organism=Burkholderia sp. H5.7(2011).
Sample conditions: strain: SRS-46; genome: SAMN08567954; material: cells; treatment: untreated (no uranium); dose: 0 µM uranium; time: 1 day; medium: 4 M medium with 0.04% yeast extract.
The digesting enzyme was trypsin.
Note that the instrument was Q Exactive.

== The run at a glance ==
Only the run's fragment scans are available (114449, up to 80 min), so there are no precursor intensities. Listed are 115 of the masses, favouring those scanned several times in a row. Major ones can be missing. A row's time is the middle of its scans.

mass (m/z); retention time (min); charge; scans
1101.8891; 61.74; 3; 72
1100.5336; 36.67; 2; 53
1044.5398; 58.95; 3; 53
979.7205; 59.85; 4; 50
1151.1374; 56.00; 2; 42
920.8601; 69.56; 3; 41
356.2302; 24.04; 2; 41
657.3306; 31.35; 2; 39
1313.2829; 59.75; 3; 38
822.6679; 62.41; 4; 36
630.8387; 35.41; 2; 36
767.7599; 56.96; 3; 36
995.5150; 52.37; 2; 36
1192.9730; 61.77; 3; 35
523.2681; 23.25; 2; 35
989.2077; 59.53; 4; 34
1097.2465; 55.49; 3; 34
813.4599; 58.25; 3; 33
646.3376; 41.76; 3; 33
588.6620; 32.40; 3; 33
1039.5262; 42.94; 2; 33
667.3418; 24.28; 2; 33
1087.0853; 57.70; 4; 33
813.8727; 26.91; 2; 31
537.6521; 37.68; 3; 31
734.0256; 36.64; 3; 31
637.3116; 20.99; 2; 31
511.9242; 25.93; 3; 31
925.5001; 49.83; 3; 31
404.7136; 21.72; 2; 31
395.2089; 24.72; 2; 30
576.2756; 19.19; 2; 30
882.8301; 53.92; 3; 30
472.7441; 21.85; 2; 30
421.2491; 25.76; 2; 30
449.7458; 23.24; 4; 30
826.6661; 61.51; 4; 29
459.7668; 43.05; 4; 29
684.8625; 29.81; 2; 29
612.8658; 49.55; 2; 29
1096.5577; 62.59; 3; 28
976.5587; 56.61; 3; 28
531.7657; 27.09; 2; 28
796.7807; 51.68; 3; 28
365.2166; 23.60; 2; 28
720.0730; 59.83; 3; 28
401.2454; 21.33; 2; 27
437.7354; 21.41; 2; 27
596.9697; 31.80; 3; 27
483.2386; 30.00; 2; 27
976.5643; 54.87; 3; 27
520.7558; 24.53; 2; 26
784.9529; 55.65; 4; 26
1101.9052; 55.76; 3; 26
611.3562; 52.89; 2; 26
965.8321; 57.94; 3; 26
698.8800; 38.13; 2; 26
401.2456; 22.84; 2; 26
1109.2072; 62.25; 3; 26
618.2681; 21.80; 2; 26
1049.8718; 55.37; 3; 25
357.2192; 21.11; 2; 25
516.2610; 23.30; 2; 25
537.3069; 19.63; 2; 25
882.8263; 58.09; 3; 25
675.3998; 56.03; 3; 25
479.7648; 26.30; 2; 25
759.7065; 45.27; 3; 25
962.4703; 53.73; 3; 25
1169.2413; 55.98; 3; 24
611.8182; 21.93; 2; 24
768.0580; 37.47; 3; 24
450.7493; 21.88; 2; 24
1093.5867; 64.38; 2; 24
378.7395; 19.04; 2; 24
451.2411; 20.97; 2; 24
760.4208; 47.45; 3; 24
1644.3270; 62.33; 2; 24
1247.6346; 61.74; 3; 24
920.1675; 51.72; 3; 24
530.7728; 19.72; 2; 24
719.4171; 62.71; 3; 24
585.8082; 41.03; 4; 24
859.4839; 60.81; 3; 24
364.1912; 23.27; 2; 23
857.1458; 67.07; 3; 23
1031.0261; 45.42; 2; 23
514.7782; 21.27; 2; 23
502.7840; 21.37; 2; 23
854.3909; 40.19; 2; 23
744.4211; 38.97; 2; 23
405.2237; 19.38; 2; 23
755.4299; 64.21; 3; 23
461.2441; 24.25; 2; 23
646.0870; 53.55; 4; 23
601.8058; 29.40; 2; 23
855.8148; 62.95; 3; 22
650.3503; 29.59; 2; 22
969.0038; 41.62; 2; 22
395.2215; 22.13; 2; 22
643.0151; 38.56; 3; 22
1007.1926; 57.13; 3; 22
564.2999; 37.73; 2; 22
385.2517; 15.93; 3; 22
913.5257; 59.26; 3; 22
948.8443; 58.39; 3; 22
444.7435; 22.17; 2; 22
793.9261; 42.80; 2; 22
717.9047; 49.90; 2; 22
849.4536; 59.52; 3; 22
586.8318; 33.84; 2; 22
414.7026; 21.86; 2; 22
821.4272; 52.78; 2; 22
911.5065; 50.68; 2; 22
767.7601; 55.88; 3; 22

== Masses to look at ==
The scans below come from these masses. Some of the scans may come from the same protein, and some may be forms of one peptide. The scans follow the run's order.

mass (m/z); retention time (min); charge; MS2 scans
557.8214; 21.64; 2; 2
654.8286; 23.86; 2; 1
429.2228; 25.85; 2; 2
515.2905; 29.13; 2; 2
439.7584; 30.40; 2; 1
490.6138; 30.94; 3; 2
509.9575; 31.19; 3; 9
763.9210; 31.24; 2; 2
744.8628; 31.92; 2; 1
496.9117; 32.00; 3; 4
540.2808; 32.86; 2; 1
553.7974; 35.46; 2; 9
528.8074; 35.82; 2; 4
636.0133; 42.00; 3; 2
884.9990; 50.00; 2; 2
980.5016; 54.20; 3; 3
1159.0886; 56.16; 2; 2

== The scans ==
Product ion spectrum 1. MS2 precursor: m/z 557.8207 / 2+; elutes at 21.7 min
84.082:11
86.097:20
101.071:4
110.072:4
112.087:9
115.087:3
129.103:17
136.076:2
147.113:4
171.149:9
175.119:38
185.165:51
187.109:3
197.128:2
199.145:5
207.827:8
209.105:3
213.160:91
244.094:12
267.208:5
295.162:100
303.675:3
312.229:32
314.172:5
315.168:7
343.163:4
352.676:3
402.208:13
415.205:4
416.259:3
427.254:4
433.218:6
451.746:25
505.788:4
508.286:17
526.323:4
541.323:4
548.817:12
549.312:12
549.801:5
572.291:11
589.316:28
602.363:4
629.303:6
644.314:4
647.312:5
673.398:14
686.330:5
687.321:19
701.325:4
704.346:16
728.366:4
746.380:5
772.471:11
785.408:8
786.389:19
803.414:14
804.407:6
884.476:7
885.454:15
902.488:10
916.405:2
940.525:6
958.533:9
Peak annotations: 175.119 y1+ +R, 589.316 y6+, 295.162 y6++, 704.346 y7+ +D, 352.676 y7++, 803.414 y8+ +V, 402.208 y8++, 902.488 y9+ +V, 451.746 y9++, 508.286 y10++ +L, 213.160 b2+ +VL, 312.229 b3+ +V, 526.323 b5+ +VD, 940.525 b10+, 572.291 y6-NH3+, 686.330 y7-H2O+, 687.321 y7-NH3+, 785.408 y8-H2O+, 786.389 y8-NH3+, 884.476 y9-H2O+, 885.454 y9-NH3+, 185.165 a2+, 548.817 parent-H2O++, 549.312 parent-NH3++, 171.149 internal VV-CO, 199.145 internal VV, 314.172 internal VVD, 427.254 internal LVVD, 86.097 Imm-L/I, 112.087 Imm-R-NH3
Best hit: VLVVDGGGSRR
Match probability: 99%
Alternative assignments: none in contention

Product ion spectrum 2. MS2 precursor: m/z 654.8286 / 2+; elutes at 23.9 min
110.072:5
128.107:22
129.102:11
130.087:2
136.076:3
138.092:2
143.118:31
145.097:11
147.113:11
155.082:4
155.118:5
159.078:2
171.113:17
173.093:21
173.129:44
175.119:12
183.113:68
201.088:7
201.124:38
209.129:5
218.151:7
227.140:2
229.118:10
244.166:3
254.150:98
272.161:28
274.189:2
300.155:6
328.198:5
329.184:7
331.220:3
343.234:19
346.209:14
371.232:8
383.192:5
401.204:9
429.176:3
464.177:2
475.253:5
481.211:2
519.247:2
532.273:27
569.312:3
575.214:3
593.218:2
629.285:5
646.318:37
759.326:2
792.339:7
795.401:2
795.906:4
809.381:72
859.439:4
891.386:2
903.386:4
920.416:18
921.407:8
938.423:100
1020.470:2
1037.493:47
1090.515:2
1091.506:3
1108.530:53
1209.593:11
Peak annotations: 147.113 y1+ +K, 218.151 y2+ +A, 346.209 y3+ +Q, 475.253 y4+ +E, 532.273 y5+ +G, 646.318 y6+ +N, 809.381 y7+ +Y, 938.423 y8+ +E, 1037.493 y9+ +V, 519.247 y9++, 1108.530 y10+ +A, 201.124 b2+ +VT, 272.161 b3+ +A, 371.232 b4+ +V, 1091.506 b10+, 129.102 y1-H2O+, 130.087 y1-NH3+, 328.198 y3-H2O+, 329.184 y3-NH3+, 629.285 y6-NH3+, 920.416 y8-H2O+, 1020.470 y9-NH3+, 1090.515 y10-H2O+, 183.113 b2-H2O+, 254.150 b3-H2O+, 173.129 a2+, 244.166 a3+, 343.234 a4+, 143.118 internal AV-CO, 145.097 internal TA-CO, 155.082 internal TA-H2O, 171.113 internal AV, 173.093 internal TA, 229.118 internal VE, 300.155 internal AVE, 401.204 internal TAVE, 429.176 internal NGEQ, 464.177 internal EYNG, 136.076 Imm-Y
Best hit: VTAVEYNGEQAK
Match probability: 99%
Alternative assignments: none in contention

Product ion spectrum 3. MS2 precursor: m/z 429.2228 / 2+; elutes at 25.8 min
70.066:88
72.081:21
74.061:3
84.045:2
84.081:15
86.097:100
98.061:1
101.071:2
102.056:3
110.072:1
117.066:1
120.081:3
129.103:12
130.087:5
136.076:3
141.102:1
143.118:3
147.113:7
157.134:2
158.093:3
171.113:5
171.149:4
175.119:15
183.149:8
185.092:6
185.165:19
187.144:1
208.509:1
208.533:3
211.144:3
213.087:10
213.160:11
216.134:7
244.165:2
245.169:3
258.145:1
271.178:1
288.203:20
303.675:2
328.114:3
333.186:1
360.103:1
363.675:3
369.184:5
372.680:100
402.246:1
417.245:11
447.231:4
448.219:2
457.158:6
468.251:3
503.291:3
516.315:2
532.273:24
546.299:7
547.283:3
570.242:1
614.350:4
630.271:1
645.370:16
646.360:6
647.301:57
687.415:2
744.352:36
Peak annotations: 175.119 y1+ +R, 288.203 y2+ +I, 417.245 y3+ +E, 532.273 y4+ +D, 647.301 y5+ +D, 744.352 y6+ +P, 372.680 y6++, 211.144 b2+ +LP, 570.242 b5+ +DDE, 158.093 y1-NH3+, 271.178 y2-NH3+, 630.271 y5-NH3+, 363.675 y6-H2O++, 183.149 a2+, 185.092 internal PD-CO, 213.087 internal PD, 328.114 internal PDD, 360.103 internal DDE, 457.158 internal PDDE, 70.066 Imm-P, 84.045 Imm-E-H2O, 86.097 Imm-L/I, 102.056 Imm-E
Best hit: LPDDEIR
Match probability: 99%
Alternative assignments: none in contention

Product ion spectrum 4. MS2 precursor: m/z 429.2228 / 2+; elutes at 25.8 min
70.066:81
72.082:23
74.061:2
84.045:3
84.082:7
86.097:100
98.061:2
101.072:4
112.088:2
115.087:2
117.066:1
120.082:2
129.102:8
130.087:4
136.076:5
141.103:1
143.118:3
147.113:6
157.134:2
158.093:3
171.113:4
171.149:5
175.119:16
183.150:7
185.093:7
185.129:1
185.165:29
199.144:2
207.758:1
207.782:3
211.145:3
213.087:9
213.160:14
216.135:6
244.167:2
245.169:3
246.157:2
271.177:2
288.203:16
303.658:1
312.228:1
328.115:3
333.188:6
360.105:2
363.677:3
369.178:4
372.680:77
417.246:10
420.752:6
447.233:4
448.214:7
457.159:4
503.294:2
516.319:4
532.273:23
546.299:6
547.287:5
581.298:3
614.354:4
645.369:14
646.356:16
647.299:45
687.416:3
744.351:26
The same precursor as scan 3 and at about the same time. The peaks in common include that scan's b2+, y1+, y2+, y3+, y4+, y5+, y6+ and y6++.
Peak annotations: 175.119 y1+ +R, 288.203 y2+ +I, 417.246 y3+ +E, 532.273 y4+ +D, 647.299 y5+ +D, 744.351 y6+ +P, 372.680 y6++, 211.145 b2+ +LP, 158.093 y1-NH3+, 271.177 y2-NH3+, 363.677 y6-H2O++, 183.150 a2+, 185.093 internal PD-CO, 213.087 internal PD, 328.115 internal PDD, 360.105 internal DDE, 457.159 internal PDDE, 70.066 Imm-P, 84.045 Imm-E-H2O, 86.097 Imm-L/I, 112.088 Imm-R-NH3
Best hit: LPDDEIR
Match probability: 99%
Alternative assignments: none in contention

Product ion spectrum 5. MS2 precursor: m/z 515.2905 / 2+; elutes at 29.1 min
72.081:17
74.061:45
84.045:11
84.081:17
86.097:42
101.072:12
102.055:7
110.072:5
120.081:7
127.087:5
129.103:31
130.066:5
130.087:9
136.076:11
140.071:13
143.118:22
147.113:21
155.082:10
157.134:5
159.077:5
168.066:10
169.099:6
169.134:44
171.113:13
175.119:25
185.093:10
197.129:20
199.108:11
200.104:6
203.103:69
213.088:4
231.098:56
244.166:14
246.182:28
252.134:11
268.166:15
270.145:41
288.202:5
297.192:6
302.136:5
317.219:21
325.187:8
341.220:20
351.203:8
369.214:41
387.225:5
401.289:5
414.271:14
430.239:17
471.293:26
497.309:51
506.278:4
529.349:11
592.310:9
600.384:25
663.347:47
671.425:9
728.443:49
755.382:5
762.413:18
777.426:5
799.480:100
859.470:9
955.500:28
Peak annotations: 175.119 y1+ +R, 288.202 y2+ +L, 401.289 y3+ +L, 529.349 y4+ +Q, 600.384 y5+ +A, 671.425 y6+ +A, 728.443 y7+ +G, 799.480 y8+ +A, 231.098 b2+ +TE, 302.136 b3+ +A, 213.088 b2-H2O+, 74.061 a1+, 203.103 a2+, 200.104 internal AGA, 84.045 Imm-E-H2O, 86.097 Imm-L/I, 101.072 Imm-Q, 102.055 Imm-E
Best hit: TEAGAAQLLR
Match probability: 99%
Alternative assignments: none in contention

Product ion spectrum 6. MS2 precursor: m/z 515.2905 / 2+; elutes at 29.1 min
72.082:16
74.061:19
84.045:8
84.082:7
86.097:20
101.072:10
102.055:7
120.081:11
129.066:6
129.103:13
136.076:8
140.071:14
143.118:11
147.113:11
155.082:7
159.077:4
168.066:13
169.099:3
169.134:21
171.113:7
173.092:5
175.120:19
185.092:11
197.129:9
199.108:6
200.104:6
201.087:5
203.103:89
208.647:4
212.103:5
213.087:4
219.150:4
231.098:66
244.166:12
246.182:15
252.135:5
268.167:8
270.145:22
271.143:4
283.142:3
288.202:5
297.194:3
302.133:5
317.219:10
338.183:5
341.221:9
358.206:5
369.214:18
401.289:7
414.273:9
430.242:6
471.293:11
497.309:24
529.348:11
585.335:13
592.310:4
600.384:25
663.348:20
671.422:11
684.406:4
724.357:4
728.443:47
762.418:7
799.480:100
The same precursor as scan 5 and at about the same time. Shared peaks include scan 5's y1+, y2+, y3+, y4+, y5+, y6+, y7+ and y8+.
Peak annotations: 175.120 y1+ +R, 288.202 y2+ +L, 401.289 y3+ +L, 529.348 y4+ +Q, 600.384 y5+ +A, 671.422 y6+ +A, 728.443 y7+ +G, 799.480 y8+ +A, 231.098 b2+ +TE, 302.133 b3+ +A, 213.087 b2-H2O+, 724.357 b8-H2O+, 74.061 a1+, 203.103 a2+, 129.066 internal AG, 173.092 internal EA-CO, 200.104 internal AQ, 201.087 internal EA, 271.143 internal AAQ, 84.045 Imm-E-H2O, 86.097 Imm-L/I, 101.072 Imm-Q, 102.055 Imm-E
Best hit: TEAGAAQLLR
Match probability: 99%
Alternative assignments: none in contention

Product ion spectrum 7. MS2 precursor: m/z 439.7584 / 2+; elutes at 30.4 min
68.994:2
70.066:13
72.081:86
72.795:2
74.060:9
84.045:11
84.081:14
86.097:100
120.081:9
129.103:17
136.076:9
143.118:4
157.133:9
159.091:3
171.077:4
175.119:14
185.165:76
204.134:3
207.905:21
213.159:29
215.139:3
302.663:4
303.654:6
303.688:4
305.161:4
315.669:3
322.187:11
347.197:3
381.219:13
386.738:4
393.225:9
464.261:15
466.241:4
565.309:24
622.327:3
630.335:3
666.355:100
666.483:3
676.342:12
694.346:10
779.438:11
Peak annotations: 175.119 y1+ +R, 322.187 y2+ +F, 393.225 y3+ +A, 464.261 y4+ +A, 565.309 y5+ +T, 666.355 y6+ +T, 779.438 y7+ +L, 213.159 b2+ +VL, 305.161 y2-NH3+, 381.219 y7-H2O++, 185.165 a2+, 215.139 internal LT, 72.081 Imm-V, 74.060 Imm-T, 86.097 Imm-L/I, 120.081 Imm-F
Best hit: VLTTAAFR
Match probability: 99%
Alternative assignments: none in contention

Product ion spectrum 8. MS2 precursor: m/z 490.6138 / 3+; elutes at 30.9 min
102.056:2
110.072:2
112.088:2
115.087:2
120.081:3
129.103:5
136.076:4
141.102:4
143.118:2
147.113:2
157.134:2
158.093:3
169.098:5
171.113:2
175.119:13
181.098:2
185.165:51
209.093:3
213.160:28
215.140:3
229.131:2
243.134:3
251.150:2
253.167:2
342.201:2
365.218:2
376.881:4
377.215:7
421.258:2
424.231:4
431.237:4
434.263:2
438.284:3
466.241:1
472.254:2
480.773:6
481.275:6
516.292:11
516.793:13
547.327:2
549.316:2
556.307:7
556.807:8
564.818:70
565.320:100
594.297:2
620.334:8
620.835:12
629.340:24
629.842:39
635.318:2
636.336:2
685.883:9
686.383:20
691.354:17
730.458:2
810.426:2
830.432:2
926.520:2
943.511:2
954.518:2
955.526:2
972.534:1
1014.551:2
Peak annotations: 175.119 y1+ +R, 431.237 y5+, 594.297 y6+ +Y, 691.354 y7+ +P, 424.231 y8++ +R, 480.773 y9++ +L, 516.292 y10++ +A, 564.818 y11++ +P, 376.881 y11+++, 629.340 y12++ +E, 685.883 y13++ +L, 213.160 b2+ +VL, 342.201 b3+ +E, 158.093 y1-NH3+, 229.131 y2-NH3+, 830.432 y8-NH3+, 943.511 y9-NH3+, 1014.551 y10-NH3+, 556.307 y11-NH3++, 620.334 y12-H2O++, 185.165 a2+, 141.102 internal PA-CO, 169.098 internal PA, 215.140 internal LE-CO, 243.134 internal LE, 438.284 internal PALR, 102.056 Imm-E, 112.088 Imm-R-NH3, 136.076 Imm-Y, 481.275 y9++ isotope, 516.793 y10++ isotope, 556.807 y11-NH3++ isotope, 620.835 y12-H2O++ isotope
Best hit: VLEPALRPYGGAAR
Match probability: 99%
Alternative assignments: none in contention

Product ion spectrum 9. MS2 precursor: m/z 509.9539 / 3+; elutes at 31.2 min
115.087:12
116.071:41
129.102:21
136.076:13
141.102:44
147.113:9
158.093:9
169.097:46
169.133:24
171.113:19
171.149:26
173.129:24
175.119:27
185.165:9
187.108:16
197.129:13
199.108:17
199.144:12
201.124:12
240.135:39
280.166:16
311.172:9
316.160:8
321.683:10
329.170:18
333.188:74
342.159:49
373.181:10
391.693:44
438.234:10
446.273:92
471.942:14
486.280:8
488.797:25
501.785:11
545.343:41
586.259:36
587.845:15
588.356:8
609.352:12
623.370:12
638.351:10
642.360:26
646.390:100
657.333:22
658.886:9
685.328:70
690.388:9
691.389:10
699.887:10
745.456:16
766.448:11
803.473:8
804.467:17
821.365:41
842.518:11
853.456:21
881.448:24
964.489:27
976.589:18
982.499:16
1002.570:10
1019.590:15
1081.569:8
Peak annotations: 175.119 y1+ +R, 333.188 y3+ +GT, 446.273 y4+ +L, 545.343 y5+ +V, 646.390 y6+ +T, 745.456 y7+ +V, 842.518 y8+ +P, 699.887 y13++, 586.259 b6+, 685.328 b7+ +V, 391.693 b8++ +P, 881.448 b9+ +V, 982.499 b10+ +T, 1081.569 b11+ +V, 316.160 y3-NH3+, 964.489 b10-H2O+, 158.093 a3+, 657.333 a7+, 853.456 a9+, 169.133 internal VP-CO, 171.113 internal LG, 173.129 internal VT-CO, 197.129 internal VP, 201.124 internal VT
Best hit: GAGERDVPVTVLGTR selected as M+1
Match probability: 99%
Alternative assignments: none in contention

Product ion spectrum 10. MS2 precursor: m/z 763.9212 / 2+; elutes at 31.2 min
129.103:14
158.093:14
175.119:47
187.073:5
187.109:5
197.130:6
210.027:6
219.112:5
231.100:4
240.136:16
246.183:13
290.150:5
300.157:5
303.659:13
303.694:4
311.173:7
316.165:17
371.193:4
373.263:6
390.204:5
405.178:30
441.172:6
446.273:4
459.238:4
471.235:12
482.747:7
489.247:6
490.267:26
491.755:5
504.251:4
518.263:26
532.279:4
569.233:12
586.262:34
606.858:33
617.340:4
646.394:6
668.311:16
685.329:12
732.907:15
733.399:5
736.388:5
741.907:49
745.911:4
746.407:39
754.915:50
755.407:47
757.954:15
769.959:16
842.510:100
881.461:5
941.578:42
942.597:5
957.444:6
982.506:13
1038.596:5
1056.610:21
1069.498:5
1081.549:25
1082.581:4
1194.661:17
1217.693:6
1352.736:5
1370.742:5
Peak annotations: 175.119 y1+ +R, 446.273 y4+ +LGT, 646.394 y6+ +TV, 842.510 y8+ +PV, 941.578 y9+ +V, 1056.610 y10+ +D, 606.858 y11++ +R, 471.235 b5+, 586.262 b6+ +D, 685.329 b7+ +V, 881.461 b9+ +PV, 982.506 b10+ +T, 491.755 b10++, 1081.549 b11+ +V, 1194.661 b12+ +L, 1352.736 b14+ +GT, 316.165 y3-NH3+, 1038.596 y10-H2O+, 569.233 b6-NH3+, 668.311 b7-NH3+, 482.747 b10-H2O++, 532.279 b11-H2O++, 617.340 b13-H2O++, 158.093 a3+, 754.915 parent-H2O++, 755.407 parent-NH3++, 187.073 internal GE, 197.130 internal VP
Best hit: GAGERDVPVTVLGTR
Match probability: 99%
Alternative assignments: none in contention

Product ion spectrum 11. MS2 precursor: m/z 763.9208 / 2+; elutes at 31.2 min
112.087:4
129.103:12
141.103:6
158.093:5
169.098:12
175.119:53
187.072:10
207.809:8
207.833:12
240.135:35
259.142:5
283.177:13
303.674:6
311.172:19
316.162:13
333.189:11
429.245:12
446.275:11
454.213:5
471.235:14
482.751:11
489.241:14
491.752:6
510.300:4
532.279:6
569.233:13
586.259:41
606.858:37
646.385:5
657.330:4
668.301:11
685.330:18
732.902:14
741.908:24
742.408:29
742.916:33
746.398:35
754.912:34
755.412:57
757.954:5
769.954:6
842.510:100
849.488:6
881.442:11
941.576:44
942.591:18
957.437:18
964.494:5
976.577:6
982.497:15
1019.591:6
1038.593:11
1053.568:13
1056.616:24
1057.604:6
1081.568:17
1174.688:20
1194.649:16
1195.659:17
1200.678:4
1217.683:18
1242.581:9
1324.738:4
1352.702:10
Same precursor as scan 10 and at about the same time. Shared peaks include scan 10's b12+, y1+, y4+, y6+, y8+, y9+, y10+ and y11++.
Peak annotations: 175.119 y1+ +R, 333.189 y3+ +GT, 446.275 y4+ +L, 646.385 y6+ +TV, 842.510 y8+ +PV, 941.576 y9+ +V, 1056.616 y10+ +D, 606.858 y11++ +R, 471.235 b5+, 586.259 b6+ +D, 685.330 b7+ +V, 881.442 b9+ +PV, 982.497 b10+ +T, 491.752 b10++, 1081.568 b11+ +V, 1194.649 b12+ +L, 259.142 y2-NH3+, 316.162 y3-NH3+, 429.245 y4-NH3+, 1038.593 y10-H2O+, 1324.738 y12-NH3+, 569.233 b6-NH3+, 668.301 b7-NH3+, 964.494 b10-H2O+, 482.751 b10-H2O++, 532.279 b11-H2O++, 158.093 a3+, 657.330 a7+, 1053.568 a11+, 754.912 parent-H2O++, 755.412 parent-NH3++, 187.072 internal GE, 112.087 Imm-R-NH3, 1195.659 b12+ isotope
Best hit: GAGERDVPVTVLGTR
Match probability: 99%
Alternative assignments: none in contention

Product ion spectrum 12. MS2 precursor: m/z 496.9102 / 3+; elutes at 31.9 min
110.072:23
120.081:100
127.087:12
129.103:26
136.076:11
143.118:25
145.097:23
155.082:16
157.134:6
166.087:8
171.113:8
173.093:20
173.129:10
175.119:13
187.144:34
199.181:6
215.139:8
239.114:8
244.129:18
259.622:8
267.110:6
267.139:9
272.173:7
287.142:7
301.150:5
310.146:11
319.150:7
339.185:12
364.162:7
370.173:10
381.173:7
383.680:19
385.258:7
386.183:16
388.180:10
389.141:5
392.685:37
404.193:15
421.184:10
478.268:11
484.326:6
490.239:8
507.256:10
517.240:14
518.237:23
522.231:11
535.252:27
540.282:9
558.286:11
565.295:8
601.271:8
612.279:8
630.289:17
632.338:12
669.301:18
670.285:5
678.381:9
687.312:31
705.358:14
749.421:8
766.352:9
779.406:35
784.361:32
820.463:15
Peak annotations: 166.087 y1+ +F, 404.193 y3+ +HT, 630.289 y5+ +PE, 687.312 y6+ +G, 784.361 y7+ +P, 392.685 y7++, 171.113 b2+ +AV, 558.286 b6+, 705.358 b7+ +F, 386.183 y3-H2O+, 612.279 y5-H2O+, 669.301 y6-H2O+, 766.352 y7-H2O+, 383.680 y7-H2O++, 540.282 b6-H2O+, 143.118 a2+, 127.087 internal PG-CO, 155.082 internal PG, 239.114 internal HT, 267.110 internal EH, 301.150 internal KDG, 364.162 internal PEH, 388.180 internal KDGS, 421.184 internal GPEH, 518.237 internal PGPEH, 110.072 Imm-H, 120.081 Imm-F
Best hit: AVKDGSFPGPEHTF
Match probability: 99%
Alternative assignments: none in contention
Probably co-isolated: TAAALSPFSK (2+, m/z 496.77): 173.093 b2+, 244.129 b3+, 478.268 y4+, 565.295 y5+, 678.381 y6+, 749.421 y7+, 820.463 y8+

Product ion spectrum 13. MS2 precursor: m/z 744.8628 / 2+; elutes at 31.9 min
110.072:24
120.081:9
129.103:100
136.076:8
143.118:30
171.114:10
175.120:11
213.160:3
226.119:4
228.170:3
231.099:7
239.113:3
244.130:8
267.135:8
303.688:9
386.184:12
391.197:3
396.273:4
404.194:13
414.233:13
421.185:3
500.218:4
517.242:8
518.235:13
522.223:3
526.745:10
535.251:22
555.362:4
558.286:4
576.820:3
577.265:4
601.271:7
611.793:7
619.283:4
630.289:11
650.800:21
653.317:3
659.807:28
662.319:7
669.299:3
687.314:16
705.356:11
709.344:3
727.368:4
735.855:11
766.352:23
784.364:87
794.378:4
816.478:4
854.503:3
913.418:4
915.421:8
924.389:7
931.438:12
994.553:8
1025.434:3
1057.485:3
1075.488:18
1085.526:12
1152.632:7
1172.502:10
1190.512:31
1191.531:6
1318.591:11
The same neutral mass as scan 12, at another charge and at about the same time. Shared peaks include scan 12's b2+, b6+, b7+, y3+, y5+, y6+ and y7+.
Peak annotations: 267.135 y2+ +TF, 404.194 y3+ +H, 630.289 y5+ +PE, 687.314 y6+ +G, 784.364 y7+ +P, 931.438 y8+ +F, 1075.488 y10+ +GS, 1190.512 y11+ +D, 1318.591 y12+ +K, 659.807 y12++, 709.344 y13++ +V, 171.114 b2+ +AV, 414.233 b4+ +KD, 558.286 b6+ +GS, 705.356 b7+ +F, 1085.526 b11+, 611.793 b12++ +H, 662.319 b13++ +T, 386.184 y3-H2O+, 669.299 y6-H2O+, 766.352 y7-H2O+, 913.418 y8-H2O+, 1057.485 y10-H2O+, 1172.502 y11-H2O+, 650.800 y12-H2O++, 653.317 b13-H2O++, 143.118 a2+, 735.855 parent-H2O++, 228.170 internal VK, 239.113 internal HT, 244.130 internal KD, 421.185 internal GPEH, 518.235 internal PGPEH, 619.283 internal PGPEHT, 110.072 Imm-H, 120.081 Imm-F
Best hit: AVKDGSFPGPEHTF
Match probability: 99%
Alternative assignments: none in contention

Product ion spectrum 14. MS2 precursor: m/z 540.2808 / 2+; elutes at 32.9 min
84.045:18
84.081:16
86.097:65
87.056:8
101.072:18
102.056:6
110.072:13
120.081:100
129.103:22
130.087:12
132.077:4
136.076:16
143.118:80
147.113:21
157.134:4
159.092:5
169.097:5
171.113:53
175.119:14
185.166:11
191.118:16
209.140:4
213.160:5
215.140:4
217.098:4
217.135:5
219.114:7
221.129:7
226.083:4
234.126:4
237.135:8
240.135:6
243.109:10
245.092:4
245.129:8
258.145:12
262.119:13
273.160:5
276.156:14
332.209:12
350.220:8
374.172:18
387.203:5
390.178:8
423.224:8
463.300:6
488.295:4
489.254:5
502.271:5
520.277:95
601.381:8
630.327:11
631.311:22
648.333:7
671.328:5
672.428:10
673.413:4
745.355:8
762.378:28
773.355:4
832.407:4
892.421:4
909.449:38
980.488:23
Peak annotations: 147.113 y1+ +K, 276.156 y2+ +E, 423.224 y3+ +F, 520.277 y4+ +P, 648.333 y5+ +Q, 762.378 y6+ +N, 909.449 y7+ +F, 980.488 y8+ +A, 171.113 b2+ +VA, 129.103 y1-H2O+, 130.087 y1-NH3+, 258.145 y2-H2O+, 502.271 y4-H2O+, 630.327 y5-H2O+, 631.311 y5-NH3+, 745.355 y6-NH3+, 892.421 y7-NH3+, 143.118 a2+, 191.118 internal AF-CO, 217.135 internal PF-CO, 219.114 internal AF, 234.126 internal FN-CO, 243.109 internal NQ, 245.129 internal PF, 262.119 internal FN, 374.172 internal PFE, 390.178 internal FNQ, 84.045 Imm-E-H2O, 84.081 Imm-K-NH3, 87.056 Imm-N, 101.072 Imm-Q, 102.056 Imm-E, 120.081 Imm-F
Best hit: VAFNQPFEK
Match probability: 99%
Alternative assignments: none in contention

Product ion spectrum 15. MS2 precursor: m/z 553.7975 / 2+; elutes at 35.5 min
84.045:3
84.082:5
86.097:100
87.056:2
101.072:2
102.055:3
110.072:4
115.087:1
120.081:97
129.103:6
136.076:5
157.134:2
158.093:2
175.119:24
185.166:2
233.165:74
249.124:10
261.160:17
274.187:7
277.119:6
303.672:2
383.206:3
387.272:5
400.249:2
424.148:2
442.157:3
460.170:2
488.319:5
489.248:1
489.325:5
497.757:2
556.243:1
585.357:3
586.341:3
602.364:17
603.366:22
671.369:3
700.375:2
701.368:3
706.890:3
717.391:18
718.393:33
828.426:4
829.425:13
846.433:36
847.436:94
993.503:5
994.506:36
Peak annotations: 175.119 y1+ +R, 274.187 y2+ +V, 387.272 y3+ +L, 488.319 y4+ +T, 602.364 y5+ +N, 717.391 y6+ +D, 846.433 y7+ +E, 993.503 y8+ +F, 261.160 b2+ +LF, 158.093 y1-NH3+, 828.426 y7-H2O+, 233.165 a2+, 249.124 internal FE-CO, 277.119 internal FE, 460.170 internal EDNT, 84.045 Imm-E-H2O, 86.097 Imm-L/I, 87.056 Imm-N, 102.055 Imm-E, 120.081 Imm-F
Best hit: LFEDNTLVR
Match probability: 99%
Alternative assignments: none in contention

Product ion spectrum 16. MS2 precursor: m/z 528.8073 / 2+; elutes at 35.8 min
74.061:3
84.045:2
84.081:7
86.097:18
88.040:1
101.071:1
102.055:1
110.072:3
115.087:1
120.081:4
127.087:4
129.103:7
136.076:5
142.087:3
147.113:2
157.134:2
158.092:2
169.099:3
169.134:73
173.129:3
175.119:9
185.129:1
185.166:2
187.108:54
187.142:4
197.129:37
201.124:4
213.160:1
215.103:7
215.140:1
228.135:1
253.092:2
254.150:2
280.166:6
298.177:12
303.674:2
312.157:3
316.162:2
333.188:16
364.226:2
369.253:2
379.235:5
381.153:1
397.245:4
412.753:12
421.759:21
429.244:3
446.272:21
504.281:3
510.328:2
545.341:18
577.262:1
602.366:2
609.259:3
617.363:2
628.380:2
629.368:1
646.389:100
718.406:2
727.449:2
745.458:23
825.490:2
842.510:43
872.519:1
Against scan 11, this peptide measures about 470.23 Da lighter. Shared peaks include that scan's y1+, y3+, y4+, y6+ and y8+. Moved by the same mass: that scan's b7+ to 215.103 (b2+ here).
Peak annotations: 175.119 y1+ +R, 333.188 y3+ +GT, 446.272 y4+ +L, 545.341 y5+ +V, 646.389 y6+ +T, 745.458 y7+ +V, 842.510 y8+ +P, 421.759 y8++, 215.103 b2+ +DV, 312.157 b3+ +P, 158.092 y1-NH3+, 316.162 y3-NH3+, 429.244 y4-NH3+, 628.380 y6-H2O+, 629.368 y6-NH3+, 727.449 y7-H2O+, 364.226 y7-H2O++, 825.490 y8-NH3+, 412.753 y8-H2O++, 88.040 a1+, 187.108 a2+, 169.134 internal VP-CO, 173.129 internal VT-CO, 185.166 internal VL-CO, 197.129 internal VP, 201.124 internal VT, 213.160 internal VL, 280.166 internal PVT-H2O, 298.177 internal PVT, 397.245 internal VPVT, 510.328 internal PVTVL, 74.061 Imm-T, 86.097 Imm-L/I
Best hit: DVPVTVLGTR
Match probability: 99%
Alternative assignments: none in contention

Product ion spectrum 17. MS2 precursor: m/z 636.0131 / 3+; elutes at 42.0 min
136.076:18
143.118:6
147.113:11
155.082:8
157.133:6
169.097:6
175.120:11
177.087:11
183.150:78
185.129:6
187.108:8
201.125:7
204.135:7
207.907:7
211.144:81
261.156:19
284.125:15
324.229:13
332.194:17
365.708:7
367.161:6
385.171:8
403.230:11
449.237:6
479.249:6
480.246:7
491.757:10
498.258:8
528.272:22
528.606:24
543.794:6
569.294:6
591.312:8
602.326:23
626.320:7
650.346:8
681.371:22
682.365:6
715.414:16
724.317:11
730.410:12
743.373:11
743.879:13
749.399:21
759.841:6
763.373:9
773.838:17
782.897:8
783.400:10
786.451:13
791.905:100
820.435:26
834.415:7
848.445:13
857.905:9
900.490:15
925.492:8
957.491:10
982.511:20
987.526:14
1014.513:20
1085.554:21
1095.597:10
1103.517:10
Peak annotations: 147.113 y1+ +K, 204.135 y2+ +G, 261.156 y3+ +G, 332.194 y4+ +A, 403.230 y5+ +A, 602.326 y7+ +AQ, 749.399 y8+ +F, 820.435 y9+ +A, 957.491 y10+ +H, 479.249 y10++, 1014.513 y11+ +G, 1085.554 y12+ +A, 650.346 y14++ +TL, 743.373 y16++ +GE, 791.905 y17++ +P, 528.272 y17+++, 848.445 y18++ +L, 211.144 b2+ +LP, 324.229 b3+ +L, 187.108 y2-NH3+, 591.312 y13-NH3++, 782.897 y17-H2O++, 183.150 a2+, 155.082 internal PG, 157.133 internal LA-CO, 185.129 internal LA, 284.125 internal PGE, 385.171 internal PGET, 498.258 internal PGETL, 569.294 internal PGETLA, 528.606 y17+++ isotope, 743.879 y16++ isotope, 783.400 y17-H2O++ isotope
Best hit: LPLPGETLAGHAFAQAAGGK
Match probability: 99%
Alternative assignments: none in contention

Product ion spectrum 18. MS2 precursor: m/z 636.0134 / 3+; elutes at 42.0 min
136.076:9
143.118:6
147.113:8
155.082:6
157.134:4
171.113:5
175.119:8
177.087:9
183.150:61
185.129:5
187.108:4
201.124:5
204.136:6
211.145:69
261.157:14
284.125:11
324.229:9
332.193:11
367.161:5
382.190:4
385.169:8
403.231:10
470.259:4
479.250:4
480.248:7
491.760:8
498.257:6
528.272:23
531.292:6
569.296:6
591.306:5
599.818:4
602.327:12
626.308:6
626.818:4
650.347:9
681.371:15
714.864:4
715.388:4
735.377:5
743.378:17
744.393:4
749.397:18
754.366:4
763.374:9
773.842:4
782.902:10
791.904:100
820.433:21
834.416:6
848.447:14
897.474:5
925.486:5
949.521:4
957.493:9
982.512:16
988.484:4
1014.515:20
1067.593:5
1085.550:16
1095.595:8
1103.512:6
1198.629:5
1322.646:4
Same precursor as scan 17 and at about the same time. Recurring here: that scan's y10++, y11+, y12+, y14++, y16++, y17++, y17+++ and y18++.
Peak annotations: 147.113 y1+ +K, 204.136 y2+ +G, 261.157 y3+ +G, 332.193 y4+ +A, 403.231 y5+ +A, 531.292 y6+ +Q, 602.327 y7+ +A, 749.397 y8+ +F, 820.433 y9+ +A, 957.493 y10+ +H, 479.250 y10++, 1014.515 y11+ +G, 1085.550 y12+ +A, 1198.629 y13+ +L, 599.818 y13++, 650.347 y14++ +T, 714.864 y15++ +E, 743.378 y16++ +G, 791.904 y17++ +P, 528.272 y17+++, 848.447 y18++ +L, 211.145 b2+ +LP, 324.229 b3+ +L, 187.108 y2-NH3+, 591.306 y13-NH3++, 782.902 y17-H2O++, 183.150 a2+, 155.082 internal PG, 157.134 internal LA-CO, 185.129 internal LA, 284.125 internal PGE, 498.257 internal PGETL, 569.296 internal PGETLA
Best hit: LPLPGETLAGHAFAQAAGGK
Match probability: 99%
Alternative assignments: none in contention

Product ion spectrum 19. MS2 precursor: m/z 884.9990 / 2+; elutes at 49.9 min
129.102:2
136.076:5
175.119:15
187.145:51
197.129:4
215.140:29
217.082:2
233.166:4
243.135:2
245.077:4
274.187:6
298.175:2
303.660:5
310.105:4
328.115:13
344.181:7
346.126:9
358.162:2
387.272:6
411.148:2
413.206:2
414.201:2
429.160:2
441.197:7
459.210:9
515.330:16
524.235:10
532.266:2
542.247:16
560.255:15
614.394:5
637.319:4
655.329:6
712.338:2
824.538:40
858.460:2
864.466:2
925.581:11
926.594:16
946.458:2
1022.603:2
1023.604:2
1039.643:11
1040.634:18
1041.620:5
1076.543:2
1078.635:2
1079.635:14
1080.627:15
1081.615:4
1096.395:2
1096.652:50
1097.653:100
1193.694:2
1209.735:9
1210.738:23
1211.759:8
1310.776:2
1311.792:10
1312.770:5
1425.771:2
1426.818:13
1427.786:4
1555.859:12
Peak annotations: 175.119 y1+ +R, 274.187 y2+ +V, 387.272 y3+ +L, 515.330 y4+ +Q, 614.394 y5+ +V, 824.538 y7+ +PL, 925.581 y8+ +T, 1096.652 y10+ +GN, 1209.735 y11+ +I, 1310.776 y12+ +T, 215.140 b2+ +TI, 344.181 b3+ +E, 459.210 b4+ +D, 560.255 b5+ +T, 1022.603 y9-NH3+, 1078.635 y10-H2O+, 1079.635 y10-NH3+, 197.129 b2-H2O+, 441.197 b4-H2O+, 542.247 b5-H2O+, 655.329 b6-H2O+, 187.145 a2+, 532.266 a5+, 217.082 internal DT, 243.135 internal IE, 245.077 internal ED, 328.115 internal EDT-H2O, 346.126 internal EDT, 358.162 internal IED, 1023.604 y9-NH3+ isotope
Best hit: TIEDTIGNTPLVQLVR
Match probability: 99%
Alternative assignments: none in contention

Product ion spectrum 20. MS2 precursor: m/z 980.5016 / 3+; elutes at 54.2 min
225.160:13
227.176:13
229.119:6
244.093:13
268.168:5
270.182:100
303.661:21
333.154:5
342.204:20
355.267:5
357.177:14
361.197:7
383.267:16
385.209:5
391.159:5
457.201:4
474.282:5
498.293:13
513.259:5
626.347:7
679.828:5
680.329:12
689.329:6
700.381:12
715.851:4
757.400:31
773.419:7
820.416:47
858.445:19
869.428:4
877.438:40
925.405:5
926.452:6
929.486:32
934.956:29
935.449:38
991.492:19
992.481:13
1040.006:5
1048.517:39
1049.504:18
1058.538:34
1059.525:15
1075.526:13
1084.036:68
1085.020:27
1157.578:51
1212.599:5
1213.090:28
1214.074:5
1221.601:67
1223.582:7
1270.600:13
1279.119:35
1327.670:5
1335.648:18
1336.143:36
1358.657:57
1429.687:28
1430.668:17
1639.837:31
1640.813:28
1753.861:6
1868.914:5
Peak annotations: 361.197 y2+ +WR, 474.282 y3+ +I, 700.381 y5+ +PE, 757.400 y6+ +G, 858.445 y7+ +T, 929.486 y8+ +A, 1058.538 y9+ +E, 1221.601 y10+ +Y, 1358.657 y11+ +H, 679.828 y11++, 1429.687 y12+ +A, 1639.837 y14+ +PL, 820.416 y14++, 1753.861 y15+ +N, 877.438 y15++, 1868.914 y16+ +D, 934.956 y16++, 991.492 y17++ +L, 1048.517 y18++ +N, 1084.036 y19++ +A, 1157.578 y20++ +F, 1279.119 y22++ +DQ, 1335.648 y23++ +L, 270.182 b3+ +GVI, 383.267 b4+ +L, 498.293 b5+ +D, 626.347 b6+ +Q, 773.419 b7+ +F, 926.452 y16-NH3++, 1040.006 y18-NH3++, 1075.526 y19-NH3++, 1212.599 y21-H2O++, 1213.090 y21-NH3++, 1270.600 y22-NH3++, 227.176 internal IL, 229.119 internal LD, 244.093 internal DQ, 333.154 internal FAN, 342.204 internal ILD, 357.177 internal LDQ, 391.159 internal DQF, 1336.143 y23++ isotope
Best hit: GVILDQFANLDNPLAHYEATGPEIWR
Match probability: 50%
Alternative assignments: GVILDQFANIDNPLAHYEATGPEIWR 50%
The sequence fits with Ile and with Leu.

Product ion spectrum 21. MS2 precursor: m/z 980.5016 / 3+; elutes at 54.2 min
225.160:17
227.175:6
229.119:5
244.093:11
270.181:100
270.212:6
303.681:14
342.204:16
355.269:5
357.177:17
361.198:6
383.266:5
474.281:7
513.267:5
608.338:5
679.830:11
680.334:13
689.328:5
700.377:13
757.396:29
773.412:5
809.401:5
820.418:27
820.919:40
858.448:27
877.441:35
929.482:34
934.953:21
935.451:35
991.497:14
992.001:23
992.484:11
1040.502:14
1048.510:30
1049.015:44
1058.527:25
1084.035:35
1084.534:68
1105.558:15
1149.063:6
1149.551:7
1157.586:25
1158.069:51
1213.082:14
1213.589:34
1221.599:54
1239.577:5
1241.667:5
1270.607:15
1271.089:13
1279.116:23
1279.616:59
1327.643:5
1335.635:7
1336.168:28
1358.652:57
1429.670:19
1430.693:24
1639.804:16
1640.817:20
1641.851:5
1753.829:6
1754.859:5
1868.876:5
Peak annotations: 361.198 y2+ +WR, 474.281 y3+ +I, 700.377 y5+ +PE, 757.396 y6+ +G, 858.448 y7+ +T, 929.482 y8+ +A, 1058.527 y9+ +E, 1221.599 y10+ +Y, 1358.652 y11+ +H, 679.830 y11++, 1429.670 y12+ +A, 1639.804 y14+ +PL, 820.418 y14++, 877.441 y15++ +N, 1868.876 y16+ +D, 934.953 y16++, 991.497 y17++ +L, 1048.510 y18++ +N, 1084.035 y19++ +A, 1157.586 y20++ +F, 1279.116 y22++ +DQ, 1335.635 y23++ +L, 270.181 b3+ +GVI, 383.266 b4+ +L, 773.412 b7+ +DQF, 1040.502 y9-H2O+, 1149.063 y20-NH3++, 1213.082 y21-NH3++, 1270.607 y22-NH3++, 608.338 b6-H2O+, 355.269 a4+, 227.175 internal IL, 229.119 internal LD, 244.093 internal DQ, 342.204 internal ILD, 357.177 internal LDQ, 680.334 y11++ isotope, 820.919 y14++ isotope, 935.451 y16++ isotope, 992.001 y17++ isotope, 1049.015 y18++ isotope, 1084.534 y19++ isotope, 1213.589 y21-NH3++ isotope, 1279.616 y22++ isotope, 1640.817 y14+ isotope
Best hit: GVILDQFANLDNPLAHYEATGPEIWR
Match probability: 50%
Alternative assignments: GVILDQFANIDNPLAHYEATGPEIWR 50%
The sequence fits with Ile and with Leu.

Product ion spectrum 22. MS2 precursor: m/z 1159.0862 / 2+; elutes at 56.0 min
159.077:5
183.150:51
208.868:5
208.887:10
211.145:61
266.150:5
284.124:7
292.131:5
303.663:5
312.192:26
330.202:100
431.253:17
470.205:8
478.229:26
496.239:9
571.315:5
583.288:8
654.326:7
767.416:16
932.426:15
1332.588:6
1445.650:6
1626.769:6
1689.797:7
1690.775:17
Peak annotations: 330.202 y3+ +PLT, 431.253 y4+ +T, 654.326 b6+, 767.416 b7+ +I, 312.192 y3-H2O+, 571.315 y6-H2O+, 284.124 internal PGE, 470.205 internal PGEW, 583.288 internal PGEWI
Best hit: IAPGEWIYADEDGVLVSATPLT
Match probability: 60%
Alternative assignments: none in contention

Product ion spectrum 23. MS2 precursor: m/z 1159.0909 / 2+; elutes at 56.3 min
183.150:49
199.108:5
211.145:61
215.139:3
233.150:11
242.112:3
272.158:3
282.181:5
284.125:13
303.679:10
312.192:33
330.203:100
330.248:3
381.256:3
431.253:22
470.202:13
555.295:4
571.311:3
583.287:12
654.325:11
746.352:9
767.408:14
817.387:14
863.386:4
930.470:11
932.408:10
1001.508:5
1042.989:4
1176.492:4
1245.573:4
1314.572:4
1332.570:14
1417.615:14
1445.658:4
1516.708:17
Peak annotations: 233.150 y2+ +LT, 330.203 y3+ +P, 431.253 y4+ +T, 282.181 b3+ +IAP, 654.325 b6+ +GEW, 767.408 b7+ +I, 930.470 b8+ +Y, 1001.508 b9+ +A, 1245.573 b11+ +DE, 1417.615 b13+ +DG, 1516.708 b14+ +V, 215.139 y2-H2O+, 312.192 y3-H2O+, 571.311 y6-H2O+, 183.150 internal PL-CO, 199.108 internal TP, 211.145 internal PL, 284.125 internal PGE, 470.202 internal PGEW, 583.287 internal PGEWI, 746.352 internal PGEWIY
Best hit: IAPGEWIYADEDGVLVSATPLT
Match probability: 99%
Alternative assignments: none in contention

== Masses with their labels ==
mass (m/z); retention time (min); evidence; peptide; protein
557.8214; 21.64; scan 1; VLVVDGGGSRR; 4-hydroxy-4-methyl-2-oxoglutarate aldolase (A0A1B4PST8)
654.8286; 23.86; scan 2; VTAVEYNGEQAK; ABC transporter substrate-binding protein (A0AB74DHU5)
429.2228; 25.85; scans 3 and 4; LPDDEIR; Cysteine synthase (A0A102WWW0)
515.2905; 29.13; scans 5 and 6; TEAGAAQLLR; panB
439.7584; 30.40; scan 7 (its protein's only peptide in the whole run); VLTTAAFR; Drug:proton antiporter (A0AAW3NEC1) (rests on one peptide)
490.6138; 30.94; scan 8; VLEPALRPYGGAAR; 4-hydroxy-4-methyl-2-oxoglutarate aldolase (A0A1B4PST8)
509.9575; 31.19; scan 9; GAGERDVPVTVLGTR selected as M+1; 4-hydroxy-4-methyl-2-oxoglutarate aldolase (A0A1B4PST8)
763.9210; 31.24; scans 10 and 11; GAGERDVPVTVLGTR; 4-hydroxy-4-methyl-2-oxoglutarate aldolase (A0A1B4PST8)
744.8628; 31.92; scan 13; AVKDGSFPGPEHTF; panB
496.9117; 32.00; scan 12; AVKDGSFPGPEHTF; panB
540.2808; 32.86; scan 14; VAFNQPFEK; ABC transporter substrate-binding protein (A0AB74DHU5)
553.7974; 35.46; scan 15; LFEDNTLVR; 4-hydroxy-4-methyl-2-oxoglutarate aldolase (A0A1B4PST8)
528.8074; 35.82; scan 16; DVPVTVLGTR; 4-hydroxy-4-methyl-2-oxoglutarate aldolase (A0A1B4PST8)
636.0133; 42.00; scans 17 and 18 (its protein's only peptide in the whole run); LPLPGETLAGHAFAQAAGGK; rbsK (rests on one peptide)
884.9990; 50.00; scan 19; TIEDTIGNTPLVQLVR; Cysteine synthase (A0A102WWW0)
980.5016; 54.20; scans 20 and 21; GVILDQFANLDNPLAHYEATGPEIWR (I or L uncertain); Cysteine synthase (A0A102WWW0)
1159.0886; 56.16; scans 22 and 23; IAPGEWIYADEDGVLVSATPLT; 4-hydroxy-4-methyl-2-oxoglutarate aldolase (A0A1B4PST8)

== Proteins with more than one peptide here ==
- Scans 1, 8, 9, 10, 11, 15, 16 and 23: 6 peptides of 4-hydroxy-4-methyl-2-oxoglutarate aldolase (WT26_13985, A0A1B4PST8, Burkholderia cepacia). These scans cover residues 24-37, 47-55, 66-76 and 129-165 of its 165 residues. Scan 22 may belong here too.
- Scans 2 and 14: 2 peptides of ABC transporter substrate-binding protein (DF015_01710, A0AB74DHU5, Burkholderia ubonensis). These scans cover residues 44-52 and 58-69 of its 348 residues.
- Scans 3, 4, 19, 20 and 21: 3 peptides of Cysteine synthase (WI38_05790, A0A102WWW0, Burkholderia ubonensis). These scans cover residues 5-27 and 141-166 of its 300 residues.
- Scans 5, 6, 12 and 13: 2 peptides of 3-methyl-2-oxobutanoate hydroxymethyltransferase (panB, A0AB74D7B4, Burkholderia ubonensis). These scans cover residues 164-173 and 258-271 of its 271 residues.